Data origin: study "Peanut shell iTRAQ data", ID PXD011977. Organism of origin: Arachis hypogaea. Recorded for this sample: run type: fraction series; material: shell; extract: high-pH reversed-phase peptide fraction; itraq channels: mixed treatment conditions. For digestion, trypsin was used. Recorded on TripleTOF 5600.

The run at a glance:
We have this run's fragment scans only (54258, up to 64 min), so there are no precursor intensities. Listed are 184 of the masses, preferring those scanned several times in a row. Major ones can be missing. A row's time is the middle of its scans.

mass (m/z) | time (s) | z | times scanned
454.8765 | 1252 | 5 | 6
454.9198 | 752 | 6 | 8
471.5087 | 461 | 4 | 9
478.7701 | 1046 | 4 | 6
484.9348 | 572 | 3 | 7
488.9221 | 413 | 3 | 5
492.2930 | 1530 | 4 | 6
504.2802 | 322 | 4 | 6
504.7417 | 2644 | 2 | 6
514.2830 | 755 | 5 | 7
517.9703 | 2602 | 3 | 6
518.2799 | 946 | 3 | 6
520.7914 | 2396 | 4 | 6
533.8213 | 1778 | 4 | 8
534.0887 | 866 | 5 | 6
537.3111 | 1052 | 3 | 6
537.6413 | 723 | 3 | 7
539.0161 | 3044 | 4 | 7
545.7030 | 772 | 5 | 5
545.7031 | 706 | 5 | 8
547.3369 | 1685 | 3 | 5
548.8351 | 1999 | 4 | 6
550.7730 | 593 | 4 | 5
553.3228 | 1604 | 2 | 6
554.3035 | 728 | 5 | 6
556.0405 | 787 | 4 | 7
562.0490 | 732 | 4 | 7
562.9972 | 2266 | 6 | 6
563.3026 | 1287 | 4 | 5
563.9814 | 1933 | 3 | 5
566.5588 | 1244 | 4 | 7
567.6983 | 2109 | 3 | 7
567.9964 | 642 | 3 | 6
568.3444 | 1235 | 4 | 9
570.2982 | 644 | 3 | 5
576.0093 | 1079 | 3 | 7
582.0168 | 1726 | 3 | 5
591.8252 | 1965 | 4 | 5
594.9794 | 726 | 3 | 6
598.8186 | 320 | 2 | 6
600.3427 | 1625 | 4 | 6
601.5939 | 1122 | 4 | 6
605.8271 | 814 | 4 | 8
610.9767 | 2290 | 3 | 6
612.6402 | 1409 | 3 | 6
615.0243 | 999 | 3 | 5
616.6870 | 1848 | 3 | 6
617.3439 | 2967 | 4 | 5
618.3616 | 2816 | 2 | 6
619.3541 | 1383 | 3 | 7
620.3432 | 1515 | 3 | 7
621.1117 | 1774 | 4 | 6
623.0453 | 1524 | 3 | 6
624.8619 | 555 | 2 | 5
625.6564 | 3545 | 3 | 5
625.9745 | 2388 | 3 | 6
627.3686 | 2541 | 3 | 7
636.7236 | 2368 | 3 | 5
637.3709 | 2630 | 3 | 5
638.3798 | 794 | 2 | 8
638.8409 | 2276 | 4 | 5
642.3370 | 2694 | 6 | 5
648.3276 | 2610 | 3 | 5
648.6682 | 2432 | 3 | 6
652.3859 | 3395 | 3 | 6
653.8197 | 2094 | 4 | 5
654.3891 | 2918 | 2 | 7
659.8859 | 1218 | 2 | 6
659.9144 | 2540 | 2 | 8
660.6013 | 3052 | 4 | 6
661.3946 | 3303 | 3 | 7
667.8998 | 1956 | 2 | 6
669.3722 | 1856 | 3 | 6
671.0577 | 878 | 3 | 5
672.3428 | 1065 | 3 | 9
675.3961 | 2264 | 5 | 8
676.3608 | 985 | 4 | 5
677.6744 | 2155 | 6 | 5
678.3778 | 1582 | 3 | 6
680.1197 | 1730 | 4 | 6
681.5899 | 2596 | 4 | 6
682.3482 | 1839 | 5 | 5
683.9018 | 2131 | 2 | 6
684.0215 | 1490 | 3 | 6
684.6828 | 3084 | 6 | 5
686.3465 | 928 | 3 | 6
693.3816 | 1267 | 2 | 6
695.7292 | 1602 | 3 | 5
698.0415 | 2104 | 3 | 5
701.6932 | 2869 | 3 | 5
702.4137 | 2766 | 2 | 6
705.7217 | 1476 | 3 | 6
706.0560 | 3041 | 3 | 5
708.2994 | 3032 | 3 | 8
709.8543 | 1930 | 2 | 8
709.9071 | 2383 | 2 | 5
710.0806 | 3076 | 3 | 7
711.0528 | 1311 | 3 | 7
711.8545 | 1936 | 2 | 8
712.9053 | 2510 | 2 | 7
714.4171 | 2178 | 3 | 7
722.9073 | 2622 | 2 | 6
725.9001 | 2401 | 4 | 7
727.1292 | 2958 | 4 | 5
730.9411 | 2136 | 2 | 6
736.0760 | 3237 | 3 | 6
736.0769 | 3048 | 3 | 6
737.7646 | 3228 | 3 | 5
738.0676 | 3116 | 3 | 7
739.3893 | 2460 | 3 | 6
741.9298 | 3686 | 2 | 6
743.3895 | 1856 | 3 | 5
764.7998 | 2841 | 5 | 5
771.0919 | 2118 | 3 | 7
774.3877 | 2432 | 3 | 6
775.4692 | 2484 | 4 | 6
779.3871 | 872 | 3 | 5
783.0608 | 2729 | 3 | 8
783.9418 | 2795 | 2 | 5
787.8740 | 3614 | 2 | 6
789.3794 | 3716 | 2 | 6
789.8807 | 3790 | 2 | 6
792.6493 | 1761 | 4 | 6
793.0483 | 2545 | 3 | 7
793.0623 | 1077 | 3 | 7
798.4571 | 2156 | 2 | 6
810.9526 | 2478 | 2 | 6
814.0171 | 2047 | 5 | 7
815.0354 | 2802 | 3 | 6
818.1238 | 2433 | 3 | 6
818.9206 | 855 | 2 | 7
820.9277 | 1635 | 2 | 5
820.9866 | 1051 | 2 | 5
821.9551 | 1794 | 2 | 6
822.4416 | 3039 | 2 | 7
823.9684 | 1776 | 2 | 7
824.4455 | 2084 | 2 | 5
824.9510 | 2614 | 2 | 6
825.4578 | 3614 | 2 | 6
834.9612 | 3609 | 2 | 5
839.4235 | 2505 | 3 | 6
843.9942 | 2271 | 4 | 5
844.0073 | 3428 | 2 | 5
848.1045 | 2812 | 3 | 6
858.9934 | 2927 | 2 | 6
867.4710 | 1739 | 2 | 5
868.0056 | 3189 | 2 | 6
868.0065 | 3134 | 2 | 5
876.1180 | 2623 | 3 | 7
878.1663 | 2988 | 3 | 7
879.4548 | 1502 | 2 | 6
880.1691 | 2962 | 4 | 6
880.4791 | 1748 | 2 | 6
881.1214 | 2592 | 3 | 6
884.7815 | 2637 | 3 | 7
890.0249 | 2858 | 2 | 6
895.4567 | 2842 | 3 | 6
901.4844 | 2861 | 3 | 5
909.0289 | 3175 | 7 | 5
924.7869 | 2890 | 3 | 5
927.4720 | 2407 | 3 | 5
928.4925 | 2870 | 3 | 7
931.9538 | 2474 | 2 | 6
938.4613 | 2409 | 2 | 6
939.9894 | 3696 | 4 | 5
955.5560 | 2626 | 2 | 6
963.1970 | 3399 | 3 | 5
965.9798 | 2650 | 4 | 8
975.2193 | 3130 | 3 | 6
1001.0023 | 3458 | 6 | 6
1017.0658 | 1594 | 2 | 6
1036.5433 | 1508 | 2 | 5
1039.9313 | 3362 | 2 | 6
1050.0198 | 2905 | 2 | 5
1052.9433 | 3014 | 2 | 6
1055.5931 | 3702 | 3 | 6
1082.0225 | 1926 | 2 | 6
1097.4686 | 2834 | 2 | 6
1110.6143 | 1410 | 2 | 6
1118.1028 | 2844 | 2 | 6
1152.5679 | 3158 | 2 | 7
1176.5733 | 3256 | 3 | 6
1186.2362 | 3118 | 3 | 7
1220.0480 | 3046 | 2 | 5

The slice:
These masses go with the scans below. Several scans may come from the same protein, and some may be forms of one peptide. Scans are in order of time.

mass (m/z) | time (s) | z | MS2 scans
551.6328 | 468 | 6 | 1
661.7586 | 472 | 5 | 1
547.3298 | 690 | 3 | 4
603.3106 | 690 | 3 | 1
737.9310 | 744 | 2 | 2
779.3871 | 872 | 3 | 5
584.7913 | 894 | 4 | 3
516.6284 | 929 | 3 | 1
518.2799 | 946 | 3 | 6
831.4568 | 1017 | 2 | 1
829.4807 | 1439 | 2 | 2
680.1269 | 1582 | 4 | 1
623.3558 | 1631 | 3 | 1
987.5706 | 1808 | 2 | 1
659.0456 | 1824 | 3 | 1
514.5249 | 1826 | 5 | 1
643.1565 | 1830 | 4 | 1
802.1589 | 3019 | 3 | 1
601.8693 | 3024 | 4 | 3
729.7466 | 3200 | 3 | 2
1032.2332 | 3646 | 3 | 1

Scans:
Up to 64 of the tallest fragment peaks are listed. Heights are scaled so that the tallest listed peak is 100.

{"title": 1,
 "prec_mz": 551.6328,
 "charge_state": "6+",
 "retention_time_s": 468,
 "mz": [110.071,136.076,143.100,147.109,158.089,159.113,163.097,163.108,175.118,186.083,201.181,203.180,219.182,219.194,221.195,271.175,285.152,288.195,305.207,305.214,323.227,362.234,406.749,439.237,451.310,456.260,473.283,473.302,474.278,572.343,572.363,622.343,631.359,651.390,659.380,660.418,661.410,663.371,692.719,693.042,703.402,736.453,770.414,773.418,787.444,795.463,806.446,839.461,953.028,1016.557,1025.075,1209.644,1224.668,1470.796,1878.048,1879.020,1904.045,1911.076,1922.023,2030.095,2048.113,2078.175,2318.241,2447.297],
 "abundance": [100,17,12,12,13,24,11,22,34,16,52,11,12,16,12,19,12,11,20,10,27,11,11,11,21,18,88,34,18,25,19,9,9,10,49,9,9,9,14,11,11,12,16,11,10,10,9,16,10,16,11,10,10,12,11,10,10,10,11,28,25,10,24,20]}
Assignment: [iTRAQ8plex]-RQNHTYRPNRPLTHIEEAQSVGQLR
Confidence: good, 90%
Protein: ubiquitinyl hydrolase 1 (Ahy_A07g031608, A0A445C4I0)
Assigned peaks: 175.118 -> y1, 473.283 -> y4, 572.343 -> y5, 659.380 -> y6, 787.444 -> y7, 839.461 -> y15^2, 703.402 -> b3, 692.719 -> b14^3, 2318.241 -> b16, 773.418 -> b16^3, 2447.297 -> b17, 158.089 -> y1-17, 271.175 -> y2-17, 456.260 -> y4-17, 770.414 -> y7-17, 622.343 -> b7-17^2, 1922.023 -> b13-17, 285.152 -> int. VGQ, 110.071 -> H immonium, 136.076 -> Y immonium, 305.214 -> intact tag

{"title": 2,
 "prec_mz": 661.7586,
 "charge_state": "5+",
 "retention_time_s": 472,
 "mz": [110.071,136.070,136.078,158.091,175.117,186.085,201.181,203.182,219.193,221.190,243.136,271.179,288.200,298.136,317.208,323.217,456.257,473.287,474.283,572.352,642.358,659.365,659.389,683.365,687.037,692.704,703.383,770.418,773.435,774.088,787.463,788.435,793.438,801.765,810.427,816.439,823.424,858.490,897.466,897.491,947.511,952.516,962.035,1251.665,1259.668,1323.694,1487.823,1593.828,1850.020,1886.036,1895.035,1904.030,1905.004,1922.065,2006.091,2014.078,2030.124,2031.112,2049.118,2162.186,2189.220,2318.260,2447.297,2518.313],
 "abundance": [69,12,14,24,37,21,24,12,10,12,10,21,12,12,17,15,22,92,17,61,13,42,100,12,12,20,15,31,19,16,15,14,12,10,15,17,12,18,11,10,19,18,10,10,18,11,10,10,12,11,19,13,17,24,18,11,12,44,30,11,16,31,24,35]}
Same neutral mass as scan 1, in a different charge state and at about the same time. The peaks in common include scan 1's b14^3, b16, b16^3, b17, y1, y4, y5 and y6.
Assignment: [iTRAQ8plex]-RQNHTYRPNRPLTHIEEAQSVGQLR
Confidence: good, 90%
Protein: ubiquitinyl hydrolase 1 (Ahy_A07g031608, A0A445C4I0)
Assigned peaks: 175.117 -> y1, 288.200 -> y2, 473.287 -> y4, 572.352 -> y5, 659.389 -> y6, 858.490 -> y8, 692.704 -> b14^3, 2189.220 -> b15, 2318.260 -> b16, 773.435 -> b16^3, 2447.297 -> b17, 816.439 -> b17^3, 2518.313 -> b18, 1259.668 -> b18^2, 1323.694 -> b19^2, 158.091 -> y1-17, 271.179 -> y2-17, 456.257 -> y4-17, 642.358 -> y6-17, 770.418 -> y7-17, 1922.065 -> b13-17, 243.136 -> int. IE, 110.071 -> H immonium, 136.078 -> Y immonium

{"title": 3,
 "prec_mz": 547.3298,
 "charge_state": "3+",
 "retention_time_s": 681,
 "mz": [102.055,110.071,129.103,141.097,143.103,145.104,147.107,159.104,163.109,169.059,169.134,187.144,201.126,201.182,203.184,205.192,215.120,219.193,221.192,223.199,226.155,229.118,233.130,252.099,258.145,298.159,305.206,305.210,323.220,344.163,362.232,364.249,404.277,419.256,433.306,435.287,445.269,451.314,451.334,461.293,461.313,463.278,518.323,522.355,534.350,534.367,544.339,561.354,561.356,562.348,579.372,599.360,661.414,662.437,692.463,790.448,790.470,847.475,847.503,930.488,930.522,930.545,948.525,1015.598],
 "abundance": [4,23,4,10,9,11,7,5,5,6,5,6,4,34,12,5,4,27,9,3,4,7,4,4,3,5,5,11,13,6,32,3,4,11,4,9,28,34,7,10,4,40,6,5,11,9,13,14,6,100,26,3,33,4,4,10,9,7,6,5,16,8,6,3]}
Assignment: [iTRAQ8plex]-GTVVEGTIQK[iTRAQ8plex]
Confidence: firm, 99%
Protein: ubiquitinyl hydrolase 1 (Ahy_A07g031608, A0A445C4I0)
Assigned peaks: 451.314 -> y1, 579.372 -> y2, 692.463 -> y3, 362.232 -> b1, 463.278 -> b2, 562.348 -> b3, 661.414 -> b4, 790.448 -> b5, 847.475 -> b6, 948.525 -> b7, 433.306 -> y1-18, 445.269 -> b2-18, 544.339 -> b3-18, 930.522 -> b7-18, 435.287 -> a2, 534.350 -> a3, 229.118 -> int. VE, 102.055 -> E immonium, 305.210 -> intact tag

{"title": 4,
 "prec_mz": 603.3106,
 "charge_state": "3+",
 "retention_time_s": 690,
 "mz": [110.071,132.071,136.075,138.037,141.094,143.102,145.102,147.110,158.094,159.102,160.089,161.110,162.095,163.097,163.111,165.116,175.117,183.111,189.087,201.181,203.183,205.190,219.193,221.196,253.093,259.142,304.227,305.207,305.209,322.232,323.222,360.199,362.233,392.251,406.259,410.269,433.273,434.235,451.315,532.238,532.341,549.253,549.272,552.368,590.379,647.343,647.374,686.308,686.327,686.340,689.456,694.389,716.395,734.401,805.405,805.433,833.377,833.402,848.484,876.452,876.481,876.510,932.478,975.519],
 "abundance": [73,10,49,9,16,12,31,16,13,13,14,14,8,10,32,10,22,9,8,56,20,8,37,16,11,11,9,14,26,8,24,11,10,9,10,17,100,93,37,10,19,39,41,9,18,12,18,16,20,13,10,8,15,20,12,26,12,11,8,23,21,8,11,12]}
Assignment: [iTRAQ8plex]-QVDSAAVFHN[Deamidated]ASTR
Confidence: firm, 99%
Protein: Delta-1-pyrroline-5-carboxylate synthase (Ahy_B04g072623, A0A444ZNE3)
Assigned peaks: 175.117 -> y1, 434.235 -> y4, 549.272 -> y5, 686.327 -> y6, 833.402 -> y7, 433.273 -> b1, 532.341 -> b2, 647.374 -> b3, 734.401 -> b4, 805.433 -> b5, 876.481 -> b6, 158.094 -> y1-17, 259.142 -> y2-17, 532.238 -> y5-17, 716.395 -> b4-18, 848.484 -> a6, 110.071 -> H immonium

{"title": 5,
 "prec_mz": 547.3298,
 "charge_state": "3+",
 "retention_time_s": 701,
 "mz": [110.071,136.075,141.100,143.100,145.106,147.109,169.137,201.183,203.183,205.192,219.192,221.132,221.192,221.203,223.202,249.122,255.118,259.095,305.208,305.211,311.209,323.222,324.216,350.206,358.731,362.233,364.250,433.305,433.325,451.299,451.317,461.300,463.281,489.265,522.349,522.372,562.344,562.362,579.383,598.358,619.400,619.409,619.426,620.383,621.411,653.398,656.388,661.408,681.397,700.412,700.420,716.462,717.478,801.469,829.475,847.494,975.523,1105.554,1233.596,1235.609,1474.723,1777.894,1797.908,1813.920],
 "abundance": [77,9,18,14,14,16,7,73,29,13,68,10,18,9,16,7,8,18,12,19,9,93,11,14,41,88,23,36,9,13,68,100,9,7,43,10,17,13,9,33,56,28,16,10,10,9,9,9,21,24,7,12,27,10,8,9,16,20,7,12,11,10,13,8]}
The same precursor as scan 3 and at about the same time. Shared peaks include that scan's b1, b2, b3, b4, b6, y1 and y2.
Assignment: [iTRAQ8plex]-GTVVEGTIQK[iTRAQ8plex]
Confidence: good, 90%
Protein: ubiquitinyl hydrolase 1 (Ahy_A07g031608, A0A445C4I0)
Assigned peaks: 451.317 -> y1, 579.383 -> y2, 362.233 -> b1, 463.281 -> b2, 562.344 -> b3, 661.408 -> b4, 847.494 -> b6, 433.305 -> y1-18, 829.475 -> b6-18, 305.211 -> intact tag

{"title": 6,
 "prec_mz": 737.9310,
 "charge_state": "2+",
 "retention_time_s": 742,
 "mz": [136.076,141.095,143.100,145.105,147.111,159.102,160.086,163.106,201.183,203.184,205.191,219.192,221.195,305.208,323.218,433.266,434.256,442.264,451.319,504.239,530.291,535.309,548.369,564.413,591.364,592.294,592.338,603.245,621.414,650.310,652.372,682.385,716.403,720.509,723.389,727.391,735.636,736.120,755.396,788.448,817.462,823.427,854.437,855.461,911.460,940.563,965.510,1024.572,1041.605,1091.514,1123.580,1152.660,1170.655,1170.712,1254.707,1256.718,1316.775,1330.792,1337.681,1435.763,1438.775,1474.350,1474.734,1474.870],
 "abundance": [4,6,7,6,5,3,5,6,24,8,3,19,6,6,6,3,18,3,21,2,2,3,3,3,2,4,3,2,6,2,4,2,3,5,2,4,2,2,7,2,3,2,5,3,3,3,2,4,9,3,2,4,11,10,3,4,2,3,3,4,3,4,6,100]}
Assignment: [iTRAQ8plex]-ETGYVGLK[iTRAQ8plex]
Confidence: good, 90%
Protein: ubiquitinyl hydrolase 1 (Ahy_A07g031608, A0A445C4I0)
Assigned peaks: 451.319 -> y1, 564.413 -> y2, 621.414 -> y3, 940.563 -> y6, 1041.605 -> y7, 434.256 -> b1, 535.309 -> b2, 755.396 -> b4, 911.460 -> b6, 1024.572 -> b7, 727.391 -> a4, 1474.870 -> prec, 136.076 -> Y immonium

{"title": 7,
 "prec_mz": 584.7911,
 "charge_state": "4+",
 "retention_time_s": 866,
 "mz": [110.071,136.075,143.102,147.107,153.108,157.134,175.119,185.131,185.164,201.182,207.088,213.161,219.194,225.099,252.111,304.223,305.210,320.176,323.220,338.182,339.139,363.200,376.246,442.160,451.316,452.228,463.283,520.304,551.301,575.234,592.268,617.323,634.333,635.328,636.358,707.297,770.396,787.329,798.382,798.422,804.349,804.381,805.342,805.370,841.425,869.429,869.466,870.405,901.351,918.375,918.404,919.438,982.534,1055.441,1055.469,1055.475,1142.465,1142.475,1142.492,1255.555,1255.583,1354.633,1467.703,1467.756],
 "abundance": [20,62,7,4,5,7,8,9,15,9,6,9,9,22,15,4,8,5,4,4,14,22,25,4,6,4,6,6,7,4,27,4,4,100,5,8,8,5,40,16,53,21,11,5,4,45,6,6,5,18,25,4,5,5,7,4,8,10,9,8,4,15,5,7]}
Assignment: [iTRAQ8plex]-ASGDYAIVISHNPDNDTSR
Confidence: firm, 99%
Protein: Uncharacterized protein (Ahy_A02g006443, A0A445ALA3)
Assigned peaks: 175.119 -> y1, 363.200 -> y3, 592.268 -> y5, 707.297 -> y6, 804.349 -> y7, 918.404 -> y8, 1055.441 -> y9, 1142.475 -> y10, 1255.555 -> y11, 1354.633 -> y12, 1467.703 -> y13, 376.246 -> b1, 463.283 -> b2, 520.304 -> b3, 635.328 -> b4, 798.382 -> b5, 869.429 -> b6, 575.234 -> y5-17, 787.329 -> y7-17, 901.351 -> y8-17, 617.323 -> b4-18, 770.396 -> a5, 185.164 -> int. IV-28, 207.088 -> int. SH-18, 213.161 -> int. IV, 225.099 -> int. SH, 252.111 -> int. HN, 338.182 -> int. ISH, 339.139 -> int. SHN, 452.228 -> int. ISHN, 110.071 -> H immonium, 136.075 -> Y immonium, 305.210 -> intact tag

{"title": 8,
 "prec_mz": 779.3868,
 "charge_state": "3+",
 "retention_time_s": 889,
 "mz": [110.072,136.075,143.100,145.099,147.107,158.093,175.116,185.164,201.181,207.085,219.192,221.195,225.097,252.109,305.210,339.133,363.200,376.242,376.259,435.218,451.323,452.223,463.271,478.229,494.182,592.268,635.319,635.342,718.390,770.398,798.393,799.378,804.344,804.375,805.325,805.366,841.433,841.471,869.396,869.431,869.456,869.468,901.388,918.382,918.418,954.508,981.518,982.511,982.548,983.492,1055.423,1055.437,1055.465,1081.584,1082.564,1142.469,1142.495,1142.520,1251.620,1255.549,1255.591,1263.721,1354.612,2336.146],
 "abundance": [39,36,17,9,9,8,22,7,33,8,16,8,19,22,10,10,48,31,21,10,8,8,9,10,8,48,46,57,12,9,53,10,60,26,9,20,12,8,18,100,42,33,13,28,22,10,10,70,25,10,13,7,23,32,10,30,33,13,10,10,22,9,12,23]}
The same neutral mass as scan 7, in a different charge state and at about the same time. Shared peaks include scan 7's y1, y3, y5, y7, y9, y10, y11 and y12.
Assignment: [iTRAQ8plex]-ASGDYAIVISHNPDNDTSR
Confidence: firm, 99%
Protein: Uncharacterized protein (Ahy_A02g006443, A0A445ALA3)
Assigned peaks: 175.116 -> y1, 363.200 -> y3, 478.229 -> y4, 592.268 -> y5, 804.344 -> y7, 918.382 -> y8, 1055.437 -> y9, 1142.495 -> y10, 1255.549 -> y11, 1354.612 -> y12, 376.242 -> b1, 635.319 -> b4, 798.393 -> b5, 869.431 -> b6, 982.511 -> b7, 1081.584 -> b8, 158.093 -> y1-17, 770.398 -> a5, 841.433 -> a6, 2336.146 -> prec, 207.085 -> int. SH-18, 225.097 -> int. SH, 252.109 -> int. HN, 452.223 -> int. ISHN, 110.072 -> H immonium, 136.075 -> Y immonium, 305.210 -> intact tag

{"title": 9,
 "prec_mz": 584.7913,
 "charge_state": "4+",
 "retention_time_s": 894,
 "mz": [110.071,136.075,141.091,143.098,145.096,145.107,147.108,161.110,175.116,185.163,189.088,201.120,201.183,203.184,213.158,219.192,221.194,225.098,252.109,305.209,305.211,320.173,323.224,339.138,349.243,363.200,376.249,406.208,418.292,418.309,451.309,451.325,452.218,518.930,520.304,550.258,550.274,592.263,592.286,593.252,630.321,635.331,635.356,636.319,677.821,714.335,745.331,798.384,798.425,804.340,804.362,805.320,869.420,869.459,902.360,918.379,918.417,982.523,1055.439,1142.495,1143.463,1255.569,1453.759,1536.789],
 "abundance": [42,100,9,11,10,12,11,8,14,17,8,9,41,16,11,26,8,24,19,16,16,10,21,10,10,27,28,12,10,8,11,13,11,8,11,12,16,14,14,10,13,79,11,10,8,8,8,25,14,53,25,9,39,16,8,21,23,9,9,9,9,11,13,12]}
Same precursor as scan 7 and at about the same time. Recurring here: scan 7's b6, y1, y3, y5, y7, y9, y10 and y11.
Assignment: [iTRAQ8plex]-ASGDYAIVISHNPDNDTSR
Confidence: firm, 99%
Protein: Uncharacterized protein (Ahy_A02g006443, A0A445ALA3)
Assigned peaks: 175.116 -> y1, 363.200 -> y3, 592.263 -> y5, 804.340 -> y7, 918.379 -> y8, 1055.439 -> y9, 1142.495 -> y10, 1255.569 -> y11, 677.821 -> y12^2, 452.218 -> y12^3, 376.249 -> b1, 520.304 -> b3, 635.331 -> b4, 798.384 -> b5, 869.420 -> b6, 982.523 -> b7, 185.163 -> int. IV-28, 189.088 -> int. TS, 213.158 -> int. IV, 225.098 -> int. SH, 252.109 -> int. HN, 110.071 -> H immonium, 136.075 -> Y immonium, 305.211 -> intact tag

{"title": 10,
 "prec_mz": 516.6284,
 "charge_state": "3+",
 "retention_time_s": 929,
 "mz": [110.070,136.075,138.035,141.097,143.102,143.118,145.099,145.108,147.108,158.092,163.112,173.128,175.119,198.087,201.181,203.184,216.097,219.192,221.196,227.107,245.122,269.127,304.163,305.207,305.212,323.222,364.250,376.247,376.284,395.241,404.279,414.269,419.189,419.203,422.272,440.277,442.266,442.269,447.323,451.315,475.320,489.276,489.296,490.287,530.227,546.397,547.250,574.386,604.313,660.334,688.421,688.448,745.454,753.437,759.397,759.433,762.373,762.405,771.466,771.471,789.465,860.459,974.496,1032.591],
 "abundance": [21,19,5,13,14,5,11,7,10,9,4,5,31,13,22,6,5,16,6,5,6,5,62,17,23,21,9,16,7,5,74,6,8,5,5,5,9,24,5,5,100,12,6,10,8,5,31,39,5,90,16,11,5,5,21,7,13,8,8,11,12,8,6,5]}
Assignment: [iTRAQ8plex]-VAVNTVIQDER
Confidence: firm, 99%
Protein: Coatomer subunit beta (Ahy_B09g094594, A0A444XBN7)
Assigned peaks: 175.119 -> y1, 304.163 -> y2, 419.189 -> y3, 547.250 -> y4, 660.334 -> y5, 759.397 -> y6, 860.459 -> y7, 974.496 -> y8, 404.279 -> b1, 475.320 -> b2, 574.386 -> b3, 688.421 -> b4, 789.465 -> b5, 158.092 -> y1-17, 530.227 -> y4-17, 771.466 -> b5-18, 376.284 -> a1, 447.323 -> a2, 546.397 -> a3, 198.087 -> int. NT-18, 216.097 -> int. NT, 442.266 -> int. TVIQ, 305.212 -> intact tag

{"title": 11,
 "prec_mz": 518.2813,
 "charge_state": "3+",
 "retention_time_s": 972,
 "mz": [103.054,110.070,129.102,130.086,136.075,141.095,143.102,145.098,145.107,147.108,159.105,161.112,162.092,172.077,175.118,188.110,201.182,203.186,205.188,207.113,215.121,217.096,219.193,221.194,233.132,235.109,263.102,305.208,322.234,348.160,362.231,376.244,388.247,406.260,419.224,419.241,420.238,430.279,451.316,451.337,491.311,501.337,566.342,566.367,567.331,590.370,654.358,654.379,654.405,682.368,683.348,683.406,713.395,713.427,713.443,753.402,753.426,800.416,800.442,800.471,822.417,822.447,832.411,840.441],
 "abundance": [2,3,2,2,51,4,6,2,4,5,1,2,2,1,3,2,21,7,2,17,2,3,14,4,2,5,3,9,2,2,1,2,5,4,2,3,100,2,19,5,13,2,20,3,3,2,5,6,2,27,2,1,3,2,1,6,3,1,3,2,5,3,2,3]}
Assignment: [iTRAQ8plex]-DVYASFDK[iTRAQ8plex]
Confidence: good, 90%
Protein: ubiquitinyl hydrolase 1 (Ahy_A07g031608, A0A445C4I0)
Assigned peaks: 451.316 -> y1, 566.342 -> y2, 800.442 -> y4, 420.238 -> b1, 682.368 -> b3, 753.402 -> b4, 840.441 -> b5, 491.311 -> a2, 654.379 -> a3, 207.113 -> int. YA-28, 235.109 -> int. YA, 263.102 -> int. FD, 136.075 -> Y immonium

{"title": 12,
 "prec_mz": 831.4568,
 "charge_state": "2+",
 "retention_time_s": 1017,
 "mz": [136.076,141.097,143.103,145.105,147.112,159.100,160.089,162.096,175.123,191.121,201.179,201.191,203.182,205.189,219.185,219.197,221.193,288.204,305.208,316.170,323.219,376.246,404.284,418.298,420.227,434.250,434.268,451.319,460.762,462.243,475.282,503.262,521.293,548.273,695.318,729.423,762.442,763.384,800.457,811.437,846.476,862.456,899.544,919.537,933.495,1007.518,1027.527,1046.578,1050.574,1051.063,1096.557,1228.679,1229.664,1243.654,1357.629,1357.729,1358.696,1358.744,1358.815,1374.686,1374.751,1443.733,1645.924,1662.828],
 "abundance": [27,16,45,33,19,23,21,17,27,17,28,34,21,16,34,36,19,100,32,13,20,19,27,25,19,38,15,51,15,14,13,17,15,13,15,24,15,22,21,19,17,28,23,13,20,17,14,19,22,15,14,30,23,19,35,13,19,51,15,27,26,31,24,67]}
Assignment: [iTRAQ8plex]-ESNQVALNVDLR
Confidence: firm, 99%
Protein: type I protein arginine methyltransferase (Ahy_A04g020799, A0A445DIK1)
Assigned peaks: 288.204 -> y2, 729.423 -> y6, 800.457 -> y7, 899.544 -> y8, 1228.679 -> y11, 434.250 -> b1, 521.293 -> b2, 763.384 -> b4, 862.456 -> b5, 933.495 -> b6, 1046.578 -> b7

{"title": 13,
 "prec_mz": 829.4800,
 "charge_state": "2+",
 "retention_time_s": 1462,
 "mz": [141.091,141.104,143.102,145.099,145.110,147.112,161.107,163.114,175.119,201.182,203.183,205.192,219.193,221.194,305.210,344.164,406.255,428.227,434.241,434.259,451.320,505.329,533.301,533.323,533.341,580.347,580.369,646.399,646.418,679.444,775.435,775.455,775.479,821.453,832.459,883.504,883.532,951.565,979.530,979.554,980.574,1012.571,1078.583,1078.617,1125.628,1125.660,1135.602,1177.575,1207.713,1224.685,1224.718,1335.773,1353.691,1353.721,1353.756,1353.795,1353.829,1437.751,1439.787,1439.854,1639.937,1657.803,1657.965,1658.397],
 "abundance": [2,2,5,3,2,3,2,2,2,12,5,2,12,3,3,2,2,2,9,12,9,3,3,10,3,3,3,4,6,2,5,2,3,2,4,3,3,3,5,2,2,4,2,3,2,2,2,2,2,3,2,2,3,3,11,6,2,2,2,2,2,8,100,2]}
Assignment: [iTRAQ8plex]-EVIEGFVEK[iTRAQ8plex]
Confidence: firm, 99%
Protein: 4-coumarate--CoA ligase-like (Ahy_A02g010053, A0A445EJ09)
Assigned peaks: 451.320 -> y1, 580.369 -> y2, 679.444 -> y3, 883.532 -> y5, 1012.571 -> y6, 1125.660 -> y7, 1224.718 -> y8, 434.259 -> b1, 533.323 -> b2, 646.399 -> b3, 775.455 -> b4, 832.459 -> b5, 979.530 -> b6, 1078.617 -> b7, 1207.713 -> y8-17, 406.255 -> a1, 505.329 -> a2, 1657.965 -> prec

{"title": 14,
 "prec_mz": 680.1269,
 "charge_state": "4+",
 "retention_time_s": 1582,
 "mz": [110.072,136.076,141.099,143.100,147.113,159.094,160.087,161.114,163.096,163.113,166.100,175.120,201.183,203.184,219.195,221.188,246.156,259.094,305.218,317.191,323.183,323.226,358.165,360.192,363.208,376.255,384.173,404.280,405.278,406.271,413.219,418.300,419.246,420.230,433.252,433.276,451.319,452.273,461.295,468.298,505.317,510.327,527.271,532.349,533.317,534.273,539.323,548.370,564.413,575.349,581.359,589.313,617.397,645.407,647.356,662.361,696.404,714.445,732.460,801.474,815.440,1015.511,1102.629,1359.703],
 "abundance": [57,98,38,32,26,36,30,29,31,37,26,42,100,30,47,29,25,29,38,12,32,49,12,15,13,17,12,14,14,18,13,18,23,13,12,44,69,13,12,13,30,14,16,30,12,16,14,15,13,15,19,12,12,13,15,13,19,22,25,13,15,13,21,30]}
Assignment: none found

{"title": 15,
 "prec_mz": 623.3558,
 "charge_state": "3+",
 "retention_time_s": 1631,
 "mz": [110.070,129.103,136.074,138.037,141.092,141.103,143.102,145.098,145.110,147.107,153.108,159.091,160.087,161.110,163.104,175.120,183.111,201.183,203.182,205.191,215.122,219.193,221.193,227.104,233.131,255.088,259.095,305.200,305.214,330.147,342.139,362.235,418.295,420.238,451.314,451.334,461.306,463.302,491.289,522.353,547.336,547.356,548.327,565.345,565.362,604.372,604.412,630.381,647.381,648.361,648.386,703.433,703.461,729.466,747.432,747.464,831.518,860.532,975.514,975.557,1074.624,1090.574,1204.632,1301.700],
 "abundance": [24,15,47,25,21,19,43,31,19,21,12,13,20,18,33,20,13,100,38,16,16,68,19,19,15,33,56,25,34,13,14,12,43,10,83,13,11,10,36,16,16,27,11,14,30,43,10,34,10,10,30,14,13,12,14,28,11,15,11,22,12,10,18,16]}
Assignment: [iTRAQ8plex]-LETVLDDNVNK[iTRAQ8plex]
Confidence: firm, 99%
Protein: Pro-apoptotic serine protease NMA111 (Ahy_A03g011350, A0A445DQH7)
Assigned peaks: 451.314 -> y1, 565.362 -> y2, 418.295 -> b1, 547.336 -> b2, 648.386 -> b3, 747.464 -> b4, 860.532 -> b5, 975.557 -> b6, 1090.574 -> b7, 1204.632 -> b8, 548.327 -> y2-17, 630.381 -> b3-18, 305.214 -> intact tag

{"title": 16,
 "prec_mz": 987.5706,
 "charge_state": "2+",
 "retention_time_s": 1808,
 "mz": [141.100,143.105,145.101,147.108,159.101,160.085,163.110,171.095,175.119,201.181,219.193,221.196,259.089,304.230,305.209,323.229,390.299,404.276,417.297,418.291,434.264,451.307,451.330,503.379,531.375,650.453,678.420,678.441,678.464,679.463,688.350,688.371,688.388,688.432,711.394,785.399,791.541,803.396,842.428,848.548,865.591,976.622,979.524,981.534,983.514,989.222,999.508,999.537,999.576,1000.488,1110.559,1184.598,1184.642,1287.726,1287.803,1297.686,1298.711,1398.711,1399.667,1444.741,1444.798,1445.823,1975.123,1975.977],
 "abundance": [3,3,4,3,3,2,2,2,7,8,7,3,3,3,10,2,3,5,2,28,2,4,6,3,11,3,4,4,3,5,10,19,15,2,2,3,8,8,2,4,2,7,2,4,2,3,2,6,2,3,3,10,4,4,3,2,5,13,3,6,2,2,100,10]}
Assignment: [iTRAQ8plex]-IIFIGQPVNSQVAQR
Confidence: firm, 99%
Protein: ATP-dependent Clp protease proteolytic subunit (Ahy_B03g068129, A0A445A8R5)
Assigned peaks: 175.119 -> y1, 688.371 -> y6, 418.291 -> b1, 531.375 -> b2, 678.441 -> b3, 791.541 -> b4, 848.548 -> b5, 976.622 -> b6, 785.399 -> y7-17, 390.299 -> a1, 503.379 -> a2, 650.453 -> a3, 305.209 -> intact tag

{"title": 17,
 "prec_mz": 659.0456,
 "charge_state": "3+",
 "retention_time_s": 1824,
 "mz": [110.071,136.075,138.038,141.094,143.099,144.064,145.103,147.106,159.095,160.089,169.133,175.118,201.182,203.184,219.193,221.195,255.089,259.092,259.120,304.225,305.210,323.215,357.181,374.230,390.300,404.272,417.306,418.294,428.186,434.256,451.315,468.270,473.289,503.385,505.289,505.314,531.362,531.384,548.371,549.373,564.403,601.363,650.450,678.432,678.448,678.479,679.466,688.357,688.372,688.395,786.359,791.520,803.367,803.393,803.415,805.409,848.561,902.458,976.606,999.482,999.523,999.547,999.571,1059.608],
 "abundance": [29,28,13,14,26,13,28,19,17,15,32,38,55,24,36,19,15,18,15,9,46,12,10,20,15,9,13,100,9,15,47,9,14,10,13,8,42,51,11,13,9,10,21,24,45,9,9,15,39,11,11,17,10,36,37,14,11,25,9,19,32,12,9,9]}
Relative to scan 16, this peptide measures about 0.99 Da heavier. The peaks in common include that scan's b1, b2, b3, b5, b6, y1 and y6.
Assignment: [iTRAQ8plex]-IIFIGQPVN[Deamidated]SQVAQR
Confidence: firm, 98%
Protein: ATP-dependent Clp protease proteolytic subunit (Ahy_B03g068129, A0A445A8R5)
Assigned peaks: 175.118 -> y1, 473.289 -> y4, 688.372 -> y6, 803.393 -> y7, 902.458 -> y8, 999.523 -> y9, 418.294 -> b1, 531.384 -> b2, 678.448 -> b3, 791.520 -> b4, 848.561 -> b5, 976.606 -> b6, 357.181 -> y3-17, 786.359 -> y7-17, 390.300 -> a1, 503.385 -> a2, 650.450 -> a3, 305.210 -> intact tag

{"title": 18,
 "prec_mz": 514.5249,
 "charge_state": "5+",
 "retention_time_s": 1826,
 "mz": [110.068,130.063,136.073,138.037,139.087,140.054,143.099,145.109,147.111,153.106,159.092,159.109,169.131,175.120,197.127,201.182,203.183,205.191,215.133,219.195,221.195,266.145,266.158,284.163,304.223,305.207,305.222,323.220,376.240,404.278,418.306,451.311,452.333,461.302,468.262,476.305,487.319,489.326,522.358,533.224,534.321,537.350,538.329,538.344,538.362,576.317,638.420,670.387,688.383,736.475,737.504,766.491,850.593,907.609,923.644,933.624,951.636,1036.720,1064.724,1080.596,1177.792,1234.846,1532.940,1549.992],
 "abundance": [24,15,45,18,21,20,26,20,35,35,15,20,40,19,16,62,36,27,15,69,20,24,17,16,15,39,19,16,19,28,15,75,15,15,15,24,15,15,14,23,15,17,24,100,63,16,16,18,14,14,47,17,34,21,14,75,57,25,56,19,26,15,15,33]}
Assignment: [iTRAQ8plex]-K[iTRAQ8plex]LTIIGTVDPVSVVSK[iTRAQ8plex]
Confidence: firm, 99%
Protein: HMA domain-containing protein (Ahy_A04g018096, A0A445DCX3)
Assigned peaks: 451.311 -> y1, 538.344 -> y2, 736.475 -> y4, 737.504 -> b1, 850.593 -> b2, 951.636 -> b3, 1064.724 -> b4, 1177.792 -> b5, 1234.846 -> b6, 1549.992 -> b9, 933.624 -> b3-18, 1532.940 -> b9-17, 766.491 -> b9-18^2, 923.644 -> a3, 1036.720 -> a4, 305.207 -> intact tag

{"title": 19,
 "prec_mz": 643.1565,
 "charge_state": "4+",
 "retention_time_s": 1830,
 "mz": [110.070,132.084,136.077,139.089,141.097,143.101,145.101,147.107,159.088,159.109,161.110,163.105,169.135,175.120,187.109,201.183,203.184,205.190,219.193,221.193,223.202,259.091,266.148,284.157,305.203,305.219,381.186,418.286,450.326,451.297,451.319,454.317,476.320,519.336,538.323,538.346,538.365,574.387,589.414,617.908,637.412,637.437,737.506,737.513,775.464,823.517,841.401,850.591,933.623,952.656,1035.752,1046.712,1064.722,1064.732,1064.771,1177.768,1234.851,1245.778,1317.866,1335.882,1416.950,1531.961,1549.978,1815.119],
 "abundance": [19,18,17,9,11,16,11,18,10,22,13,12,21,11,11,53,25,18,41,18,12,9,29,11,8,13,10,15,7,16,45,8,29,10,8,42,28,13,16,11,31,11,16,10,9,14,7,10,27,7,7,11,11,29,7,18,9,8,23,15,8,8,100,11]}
Assignment: [iTRAQ8plex]-K[iTRAQ8plex]LTIIGTVDPVSVVSK[iTRAQ8plex] with an M+1 precursor
Confidence: firm, 99%
Protein: HMA domain-containing protein (Ahy_A04g018096, A0A445DCX3)
Assigned peaks: 451.319 -> y1, 538.346 -> y2, 637.412 -> y3, 823.517 -> y5, 737.513 -> b1, 850.591 -> b2, 476.320 -> b3^2, 1064.732 -> b4, 589.414 -> b5^2, 1234.851 -> b6, 1335.882 -> b7, 1549.978 -> b9, 933.623 -> b3-18, 1046.712 -> b4-18, 1317.866 -> b7-18, 1416.950 -> b8-18, 1531.961 -> b9-18, 1815.119 -> b12-18

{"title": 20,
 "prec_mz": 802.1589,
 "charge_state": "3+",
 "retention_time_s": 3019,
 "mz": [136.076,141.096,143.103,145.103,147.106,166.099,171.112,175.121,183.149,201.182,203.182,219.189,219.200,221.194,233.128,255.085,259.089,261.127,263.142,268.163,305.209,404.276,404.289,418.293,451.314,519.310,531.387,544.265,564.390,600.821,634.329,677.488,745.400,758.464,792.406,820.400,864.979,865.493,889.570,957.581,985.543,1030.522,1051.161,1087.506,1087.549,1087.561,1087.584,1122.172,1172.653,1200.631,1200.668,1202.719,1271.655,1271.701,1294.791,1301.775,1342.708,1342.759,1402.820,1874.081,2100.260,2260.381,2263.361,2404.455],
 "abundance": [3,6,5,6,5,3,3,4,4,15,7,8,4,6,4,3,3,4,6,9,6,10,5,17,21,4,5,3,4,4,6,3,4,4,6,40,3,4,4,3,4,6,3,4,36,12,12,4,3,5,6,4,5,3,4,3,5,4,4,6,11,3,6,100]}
Assignment: [iTRAQ8plex]-LIGLVTSREEIPDLLK[iTRAQ8plex]
Confidence: good, 90%
Protein: Delta-1-pyrroline-5-carboxylate synthase (Ahy_B04g072623, A0A444ZNE3)
Assigned peaks: 451.314 -> y1, 677.488 -> y3, 889.570 -> y5, 1874.081 -> y14, 418.293 -> b1, 531.387 -> b2, 1402.820 -> b10, 758.464 -> b11^2, 2404.455 -> prec

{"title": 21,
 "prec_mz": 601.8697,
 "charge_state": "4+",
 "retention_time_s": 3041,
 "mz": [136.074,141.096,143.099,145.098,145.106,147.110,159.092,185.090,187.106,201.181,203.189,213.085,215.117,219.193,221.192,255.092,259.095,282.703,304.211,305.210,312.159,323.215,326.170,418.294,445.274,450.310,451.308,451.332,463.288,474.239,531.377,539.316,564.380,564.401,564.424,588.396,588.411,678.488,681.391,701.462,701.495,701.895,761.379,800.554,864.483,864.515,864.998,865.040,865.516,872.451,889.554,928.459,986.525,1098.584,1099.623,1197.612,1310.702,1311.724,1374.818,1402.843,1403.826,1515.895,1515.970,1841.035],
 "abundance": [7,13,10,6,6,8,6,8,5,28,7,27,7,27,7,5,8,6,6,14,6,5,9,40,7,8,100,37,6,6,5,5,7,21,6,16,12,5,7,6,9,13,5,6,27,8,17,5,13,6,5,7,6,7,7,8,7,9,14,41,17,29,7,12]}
Same neutral mass as scan 20, at another charge and at about the same time. Recurring here: scan 20's b1, b2, b10, y1 and y5.
Assignment: [iTRAQ8plex]-LIGLVTSREEIPDLLK[iTRAQ8plex]
Confidence: firm, 99%
Protein: Delta-1-pyrroline-5-carboxylate synthase (Ahy_B04g072623, A0A444ZNE3)
Assigned peaks: 451.308 -> y1, 564.401 -> y2, 282.703 -> y2^2, 889.554 -> y5, 418.294 -> b1, 531.377 -> b2, 588.396 -> b3, 701.495 -> b4, 800.554 -> b5, 1402.843 -> b10, 701.895 -> b10^2, 1515.895 -> b11, 864.483 -> b13^2, 1841.035 -> b14, 1374.818 -> a10, 326.170 -> int. IPD, 305.210 -> intact tag

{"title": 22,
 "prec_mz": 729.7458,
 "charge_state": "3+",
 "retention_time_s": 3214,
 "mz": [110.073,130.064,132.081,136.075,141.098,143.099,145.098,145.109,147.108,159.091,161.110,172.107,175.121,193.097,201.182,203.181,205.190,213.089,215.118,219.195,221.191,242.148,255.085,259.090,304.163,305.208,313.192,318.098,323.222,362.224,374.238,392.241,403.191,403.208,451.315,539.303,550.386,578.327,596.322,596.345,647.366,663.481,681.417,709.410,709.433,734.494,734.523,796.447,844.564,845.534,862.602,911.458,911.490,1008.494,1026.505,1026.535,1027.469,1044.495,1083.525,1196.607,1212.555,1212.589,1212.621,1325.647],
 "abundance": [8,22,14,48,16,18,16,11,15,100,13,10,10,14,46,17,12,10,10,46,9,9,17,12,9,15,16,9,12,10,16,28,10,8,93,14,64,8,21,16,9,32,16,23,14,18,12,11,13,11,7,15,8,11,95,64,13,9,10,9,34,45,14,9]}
Assignment: [iTRAQ8plex]-SFGLSDDWIQALVK[iTRAQ8plex]
Confidence: firm, 99%
Protein: Pro-apoptotic serine protease NMA111 (Ahy_A03g011350, A0A445DQH7)
Assigned peaks: 451.315 -> y1, 550.386 -> y2, 663.481 -> y3, 734.494 -> y4, 392.241 -> b1, 539.303 -> b2, 596.345 -> b3, 709.410 -> b4, 796.447 -> b5, 911.490 -> b6, 1026.505 -> b7, 1212.589 -> b8, 1325.647 -> b9, 845.534 -> y5-17, 578.327 -> b3-18, 1008.494 -> b7-18, 681.417 -> a4, 242.148 -> int. IQ, 159.091 -> W immonium, 305.208 -> intact tag

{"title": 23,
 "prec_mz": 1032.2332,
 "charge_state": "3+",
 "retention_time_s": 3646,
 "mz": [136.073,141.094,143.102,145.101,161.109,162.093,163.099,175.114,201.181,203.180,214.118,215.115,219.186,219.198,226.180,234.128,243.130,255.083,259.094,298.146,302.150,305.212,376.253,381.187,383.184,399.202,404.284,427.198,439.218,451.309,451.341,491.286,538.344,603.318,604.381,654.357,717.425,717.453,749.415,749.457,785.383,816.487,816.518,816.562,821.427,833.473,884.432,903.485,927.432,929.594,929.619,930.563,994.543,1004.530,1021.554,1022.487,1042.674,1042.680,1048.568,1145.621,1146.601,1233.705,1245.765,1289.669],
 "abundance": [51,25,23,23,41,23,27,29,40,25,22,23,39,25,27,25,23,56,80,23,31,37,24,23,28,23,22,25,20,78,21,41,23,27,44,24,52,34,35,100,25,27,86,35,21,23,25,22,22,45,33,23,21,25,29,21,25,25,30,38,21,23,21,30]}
Assignment: [iTRAQ8plex]-ADLLVLLSDVEGLYSGPPSDPNSK[iTRAQ8plex]
Confidence: good, 90%
Protein: Delta-1-pyrroline-5-carboxylate synthase (Ahy_B04g072623, A0A444ZNE3)
Assigned peaks: 538.344 -> y2, 749.457 -> y4, 1048.568 -> y7, 1145.621 -> y8, 1289.669 -> y10, 376.253 -> b1, 491.286 -> b2, 717.453 -> b4, 816.518 -> b5, 929.594 -> b6, 1042.680 -> b7, 136.073 -> Y immonium

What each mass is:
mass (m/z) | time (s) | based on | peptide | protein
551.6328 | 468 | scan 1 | [iTRAQ8plex]-RQNHTYRPNRPLTHIEEAQSVGQLR | ubiquitinyl hydrolase 1 (A0A445C4I0)
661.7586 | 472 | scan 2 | [iTRAQ8plex]-RQNHTYRPNRPLTHIEEAQSVGQLR | ubiquitinyl hydrolase 1 (A0A445C4I0)
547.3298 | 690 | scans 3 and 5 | [iTRAQ8plex]-GTVVEGTIQK[iTRAQ8plex] | ubiquitinyl hydrolase 1 (A0A445C4I0)
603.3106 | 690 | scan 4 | [iTRAQ8plex]-QVDSAAVFHN[Deamidated]ASTR | Delta-1-pyrroline-5-carboxylate synthase (A0A444ZNE3)
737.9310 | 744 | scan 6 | [iTRAQ8plex]-ETGYVGLK[iTRAQ8plex] | ubiquitinyl hydrolase 1 (A0A445C4I0)
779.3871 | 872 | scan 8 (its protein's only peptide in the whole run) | [iTRAQ8plex]-ASGDYAIVISHNPDNDTSR | Uncharacterized protein (A0A445ALA3) (rests on one peptide)
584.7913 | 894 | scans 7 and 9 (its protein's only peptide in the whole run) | [iTRAQ8plex]-ASGDYAIVISHNPDNDTSR | Uncharacterized protein (A0A445ALA3) (rests on one peptide)
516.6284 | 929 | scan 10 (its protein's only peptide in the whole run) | [iTRAQ8plex]-VAVNTVIQDER | Coatomer subunit beta (A0A444XBN7) (rests on one peptide)
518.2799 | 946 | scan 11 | [iTRAQ8plex]-DVYASFDK[iTRAQ8plex] | ubiquitinyl hydrolase 1 (A0A445C4I0)
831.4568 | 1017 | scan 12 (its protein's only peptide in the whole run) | [iTRAQ8plex]-ESNQVALNVDLR | type I protein arginine methyltransferase (A0A445DIK1) (rests on one peptide)
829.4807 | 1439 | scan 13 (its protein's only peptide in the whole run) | [iTRAQ8plex]-EVIEGFVEK[iTRAQ8plex] | 4-coumarate--CoA ligase-like (A0A445EJ09) (rests on one peptide)
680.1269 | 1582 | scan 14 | not assigned | -
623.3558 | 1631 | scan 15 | [iTRAQ8plex]-LETVLDDNVNK[iTRAQ8plex] | Pro-apoptotic serine protease NMA111 (A0A445DQH7)
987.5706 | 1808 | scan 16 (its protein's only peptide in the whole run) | [iTRAQ8plex]-IIFIGQPVNSQVAQR | ATP-dependent Clp protease proteolytic subunit (A0A445A8R5) (rests on one peptide)
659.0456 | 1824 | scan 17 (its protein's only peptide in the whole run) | [iTRAQ8plex]-IIFIGQPVN[Deamidated]SQVAQR | ATP-dependent Clp protease proteolytic subunit (A0A445A8R5) (rests on one peptide)
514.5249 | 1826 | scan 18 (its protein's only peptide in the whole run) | [iTRAQ8plex]-K[iTRAQ8plex]LTIIGTVDPVSVVSK[iTRAQ8plex] | HMA domain-containing protein (A0A445DCX3) (rests on one peptide)
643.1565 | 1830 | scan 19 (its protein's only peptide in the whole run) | [iTRAQ8plex]-K[iTRAQ8plex]LTIIGTVDPVSVVSK[iTRAQ8plex] with an M+1 precursor | HMA domain-containing protein (A0A445DCX3) (rests on one peptide)
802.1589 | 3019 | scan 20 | [iTRAQ8plex]-LIGLVTSREEIPDLLK[iTRAQ8plex] | Delta-1-pyrroline-5-carboxylate synthase (A0A444ZNE3)
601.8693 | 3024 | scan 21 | [iTRAQ8plex]-LIGLVTSREEIPDLLK[iTRAQ8plex] | Delta-1-pyrroline-5-carboxylate synthase (A0A444ZNE3)
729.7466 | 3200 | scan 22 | [iTRAQ8plex]-SFGLSDDWIQALVK[iTRAQ8plex] | Pro-apoptotic serine protease NMA111 (A0A445DQH7)
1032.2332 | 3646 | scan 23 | [iTRAQ8plex]-ADLLVLLSDVEGLYSGPPSDPNSK[iTRAQ8plex] | Delta-1-pyrroline-5-carboxylate synthase (A0A444ZNE3)

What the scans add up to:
- Scans 1, 2, 3, 5, 6 and 11: 4 peptides of ubiquitinyl hydrolase 1 (Ahy_A07g031608, A0A445C4I0). These scans cover residues 195-202, 299-308, 345-352 and 632-656 of its 1173 residues.
- Scans 4, 20, 21 and 23: 3 peptides of Delta-1-pyrroline-5-carboxylate synthase (Ahy_B04g072623, A0A444ZNE3). These scans cover residues 227-250, 502-517 and 680-693 of its 755 residues.
- Scans 15 and 22: 2 peptides of Pro-apoptotic serine protease NMA111 (Ahy_A03g011350, A0A445DQH7). These scans cover residues 345-355 and 884-897 of its 1113 residues.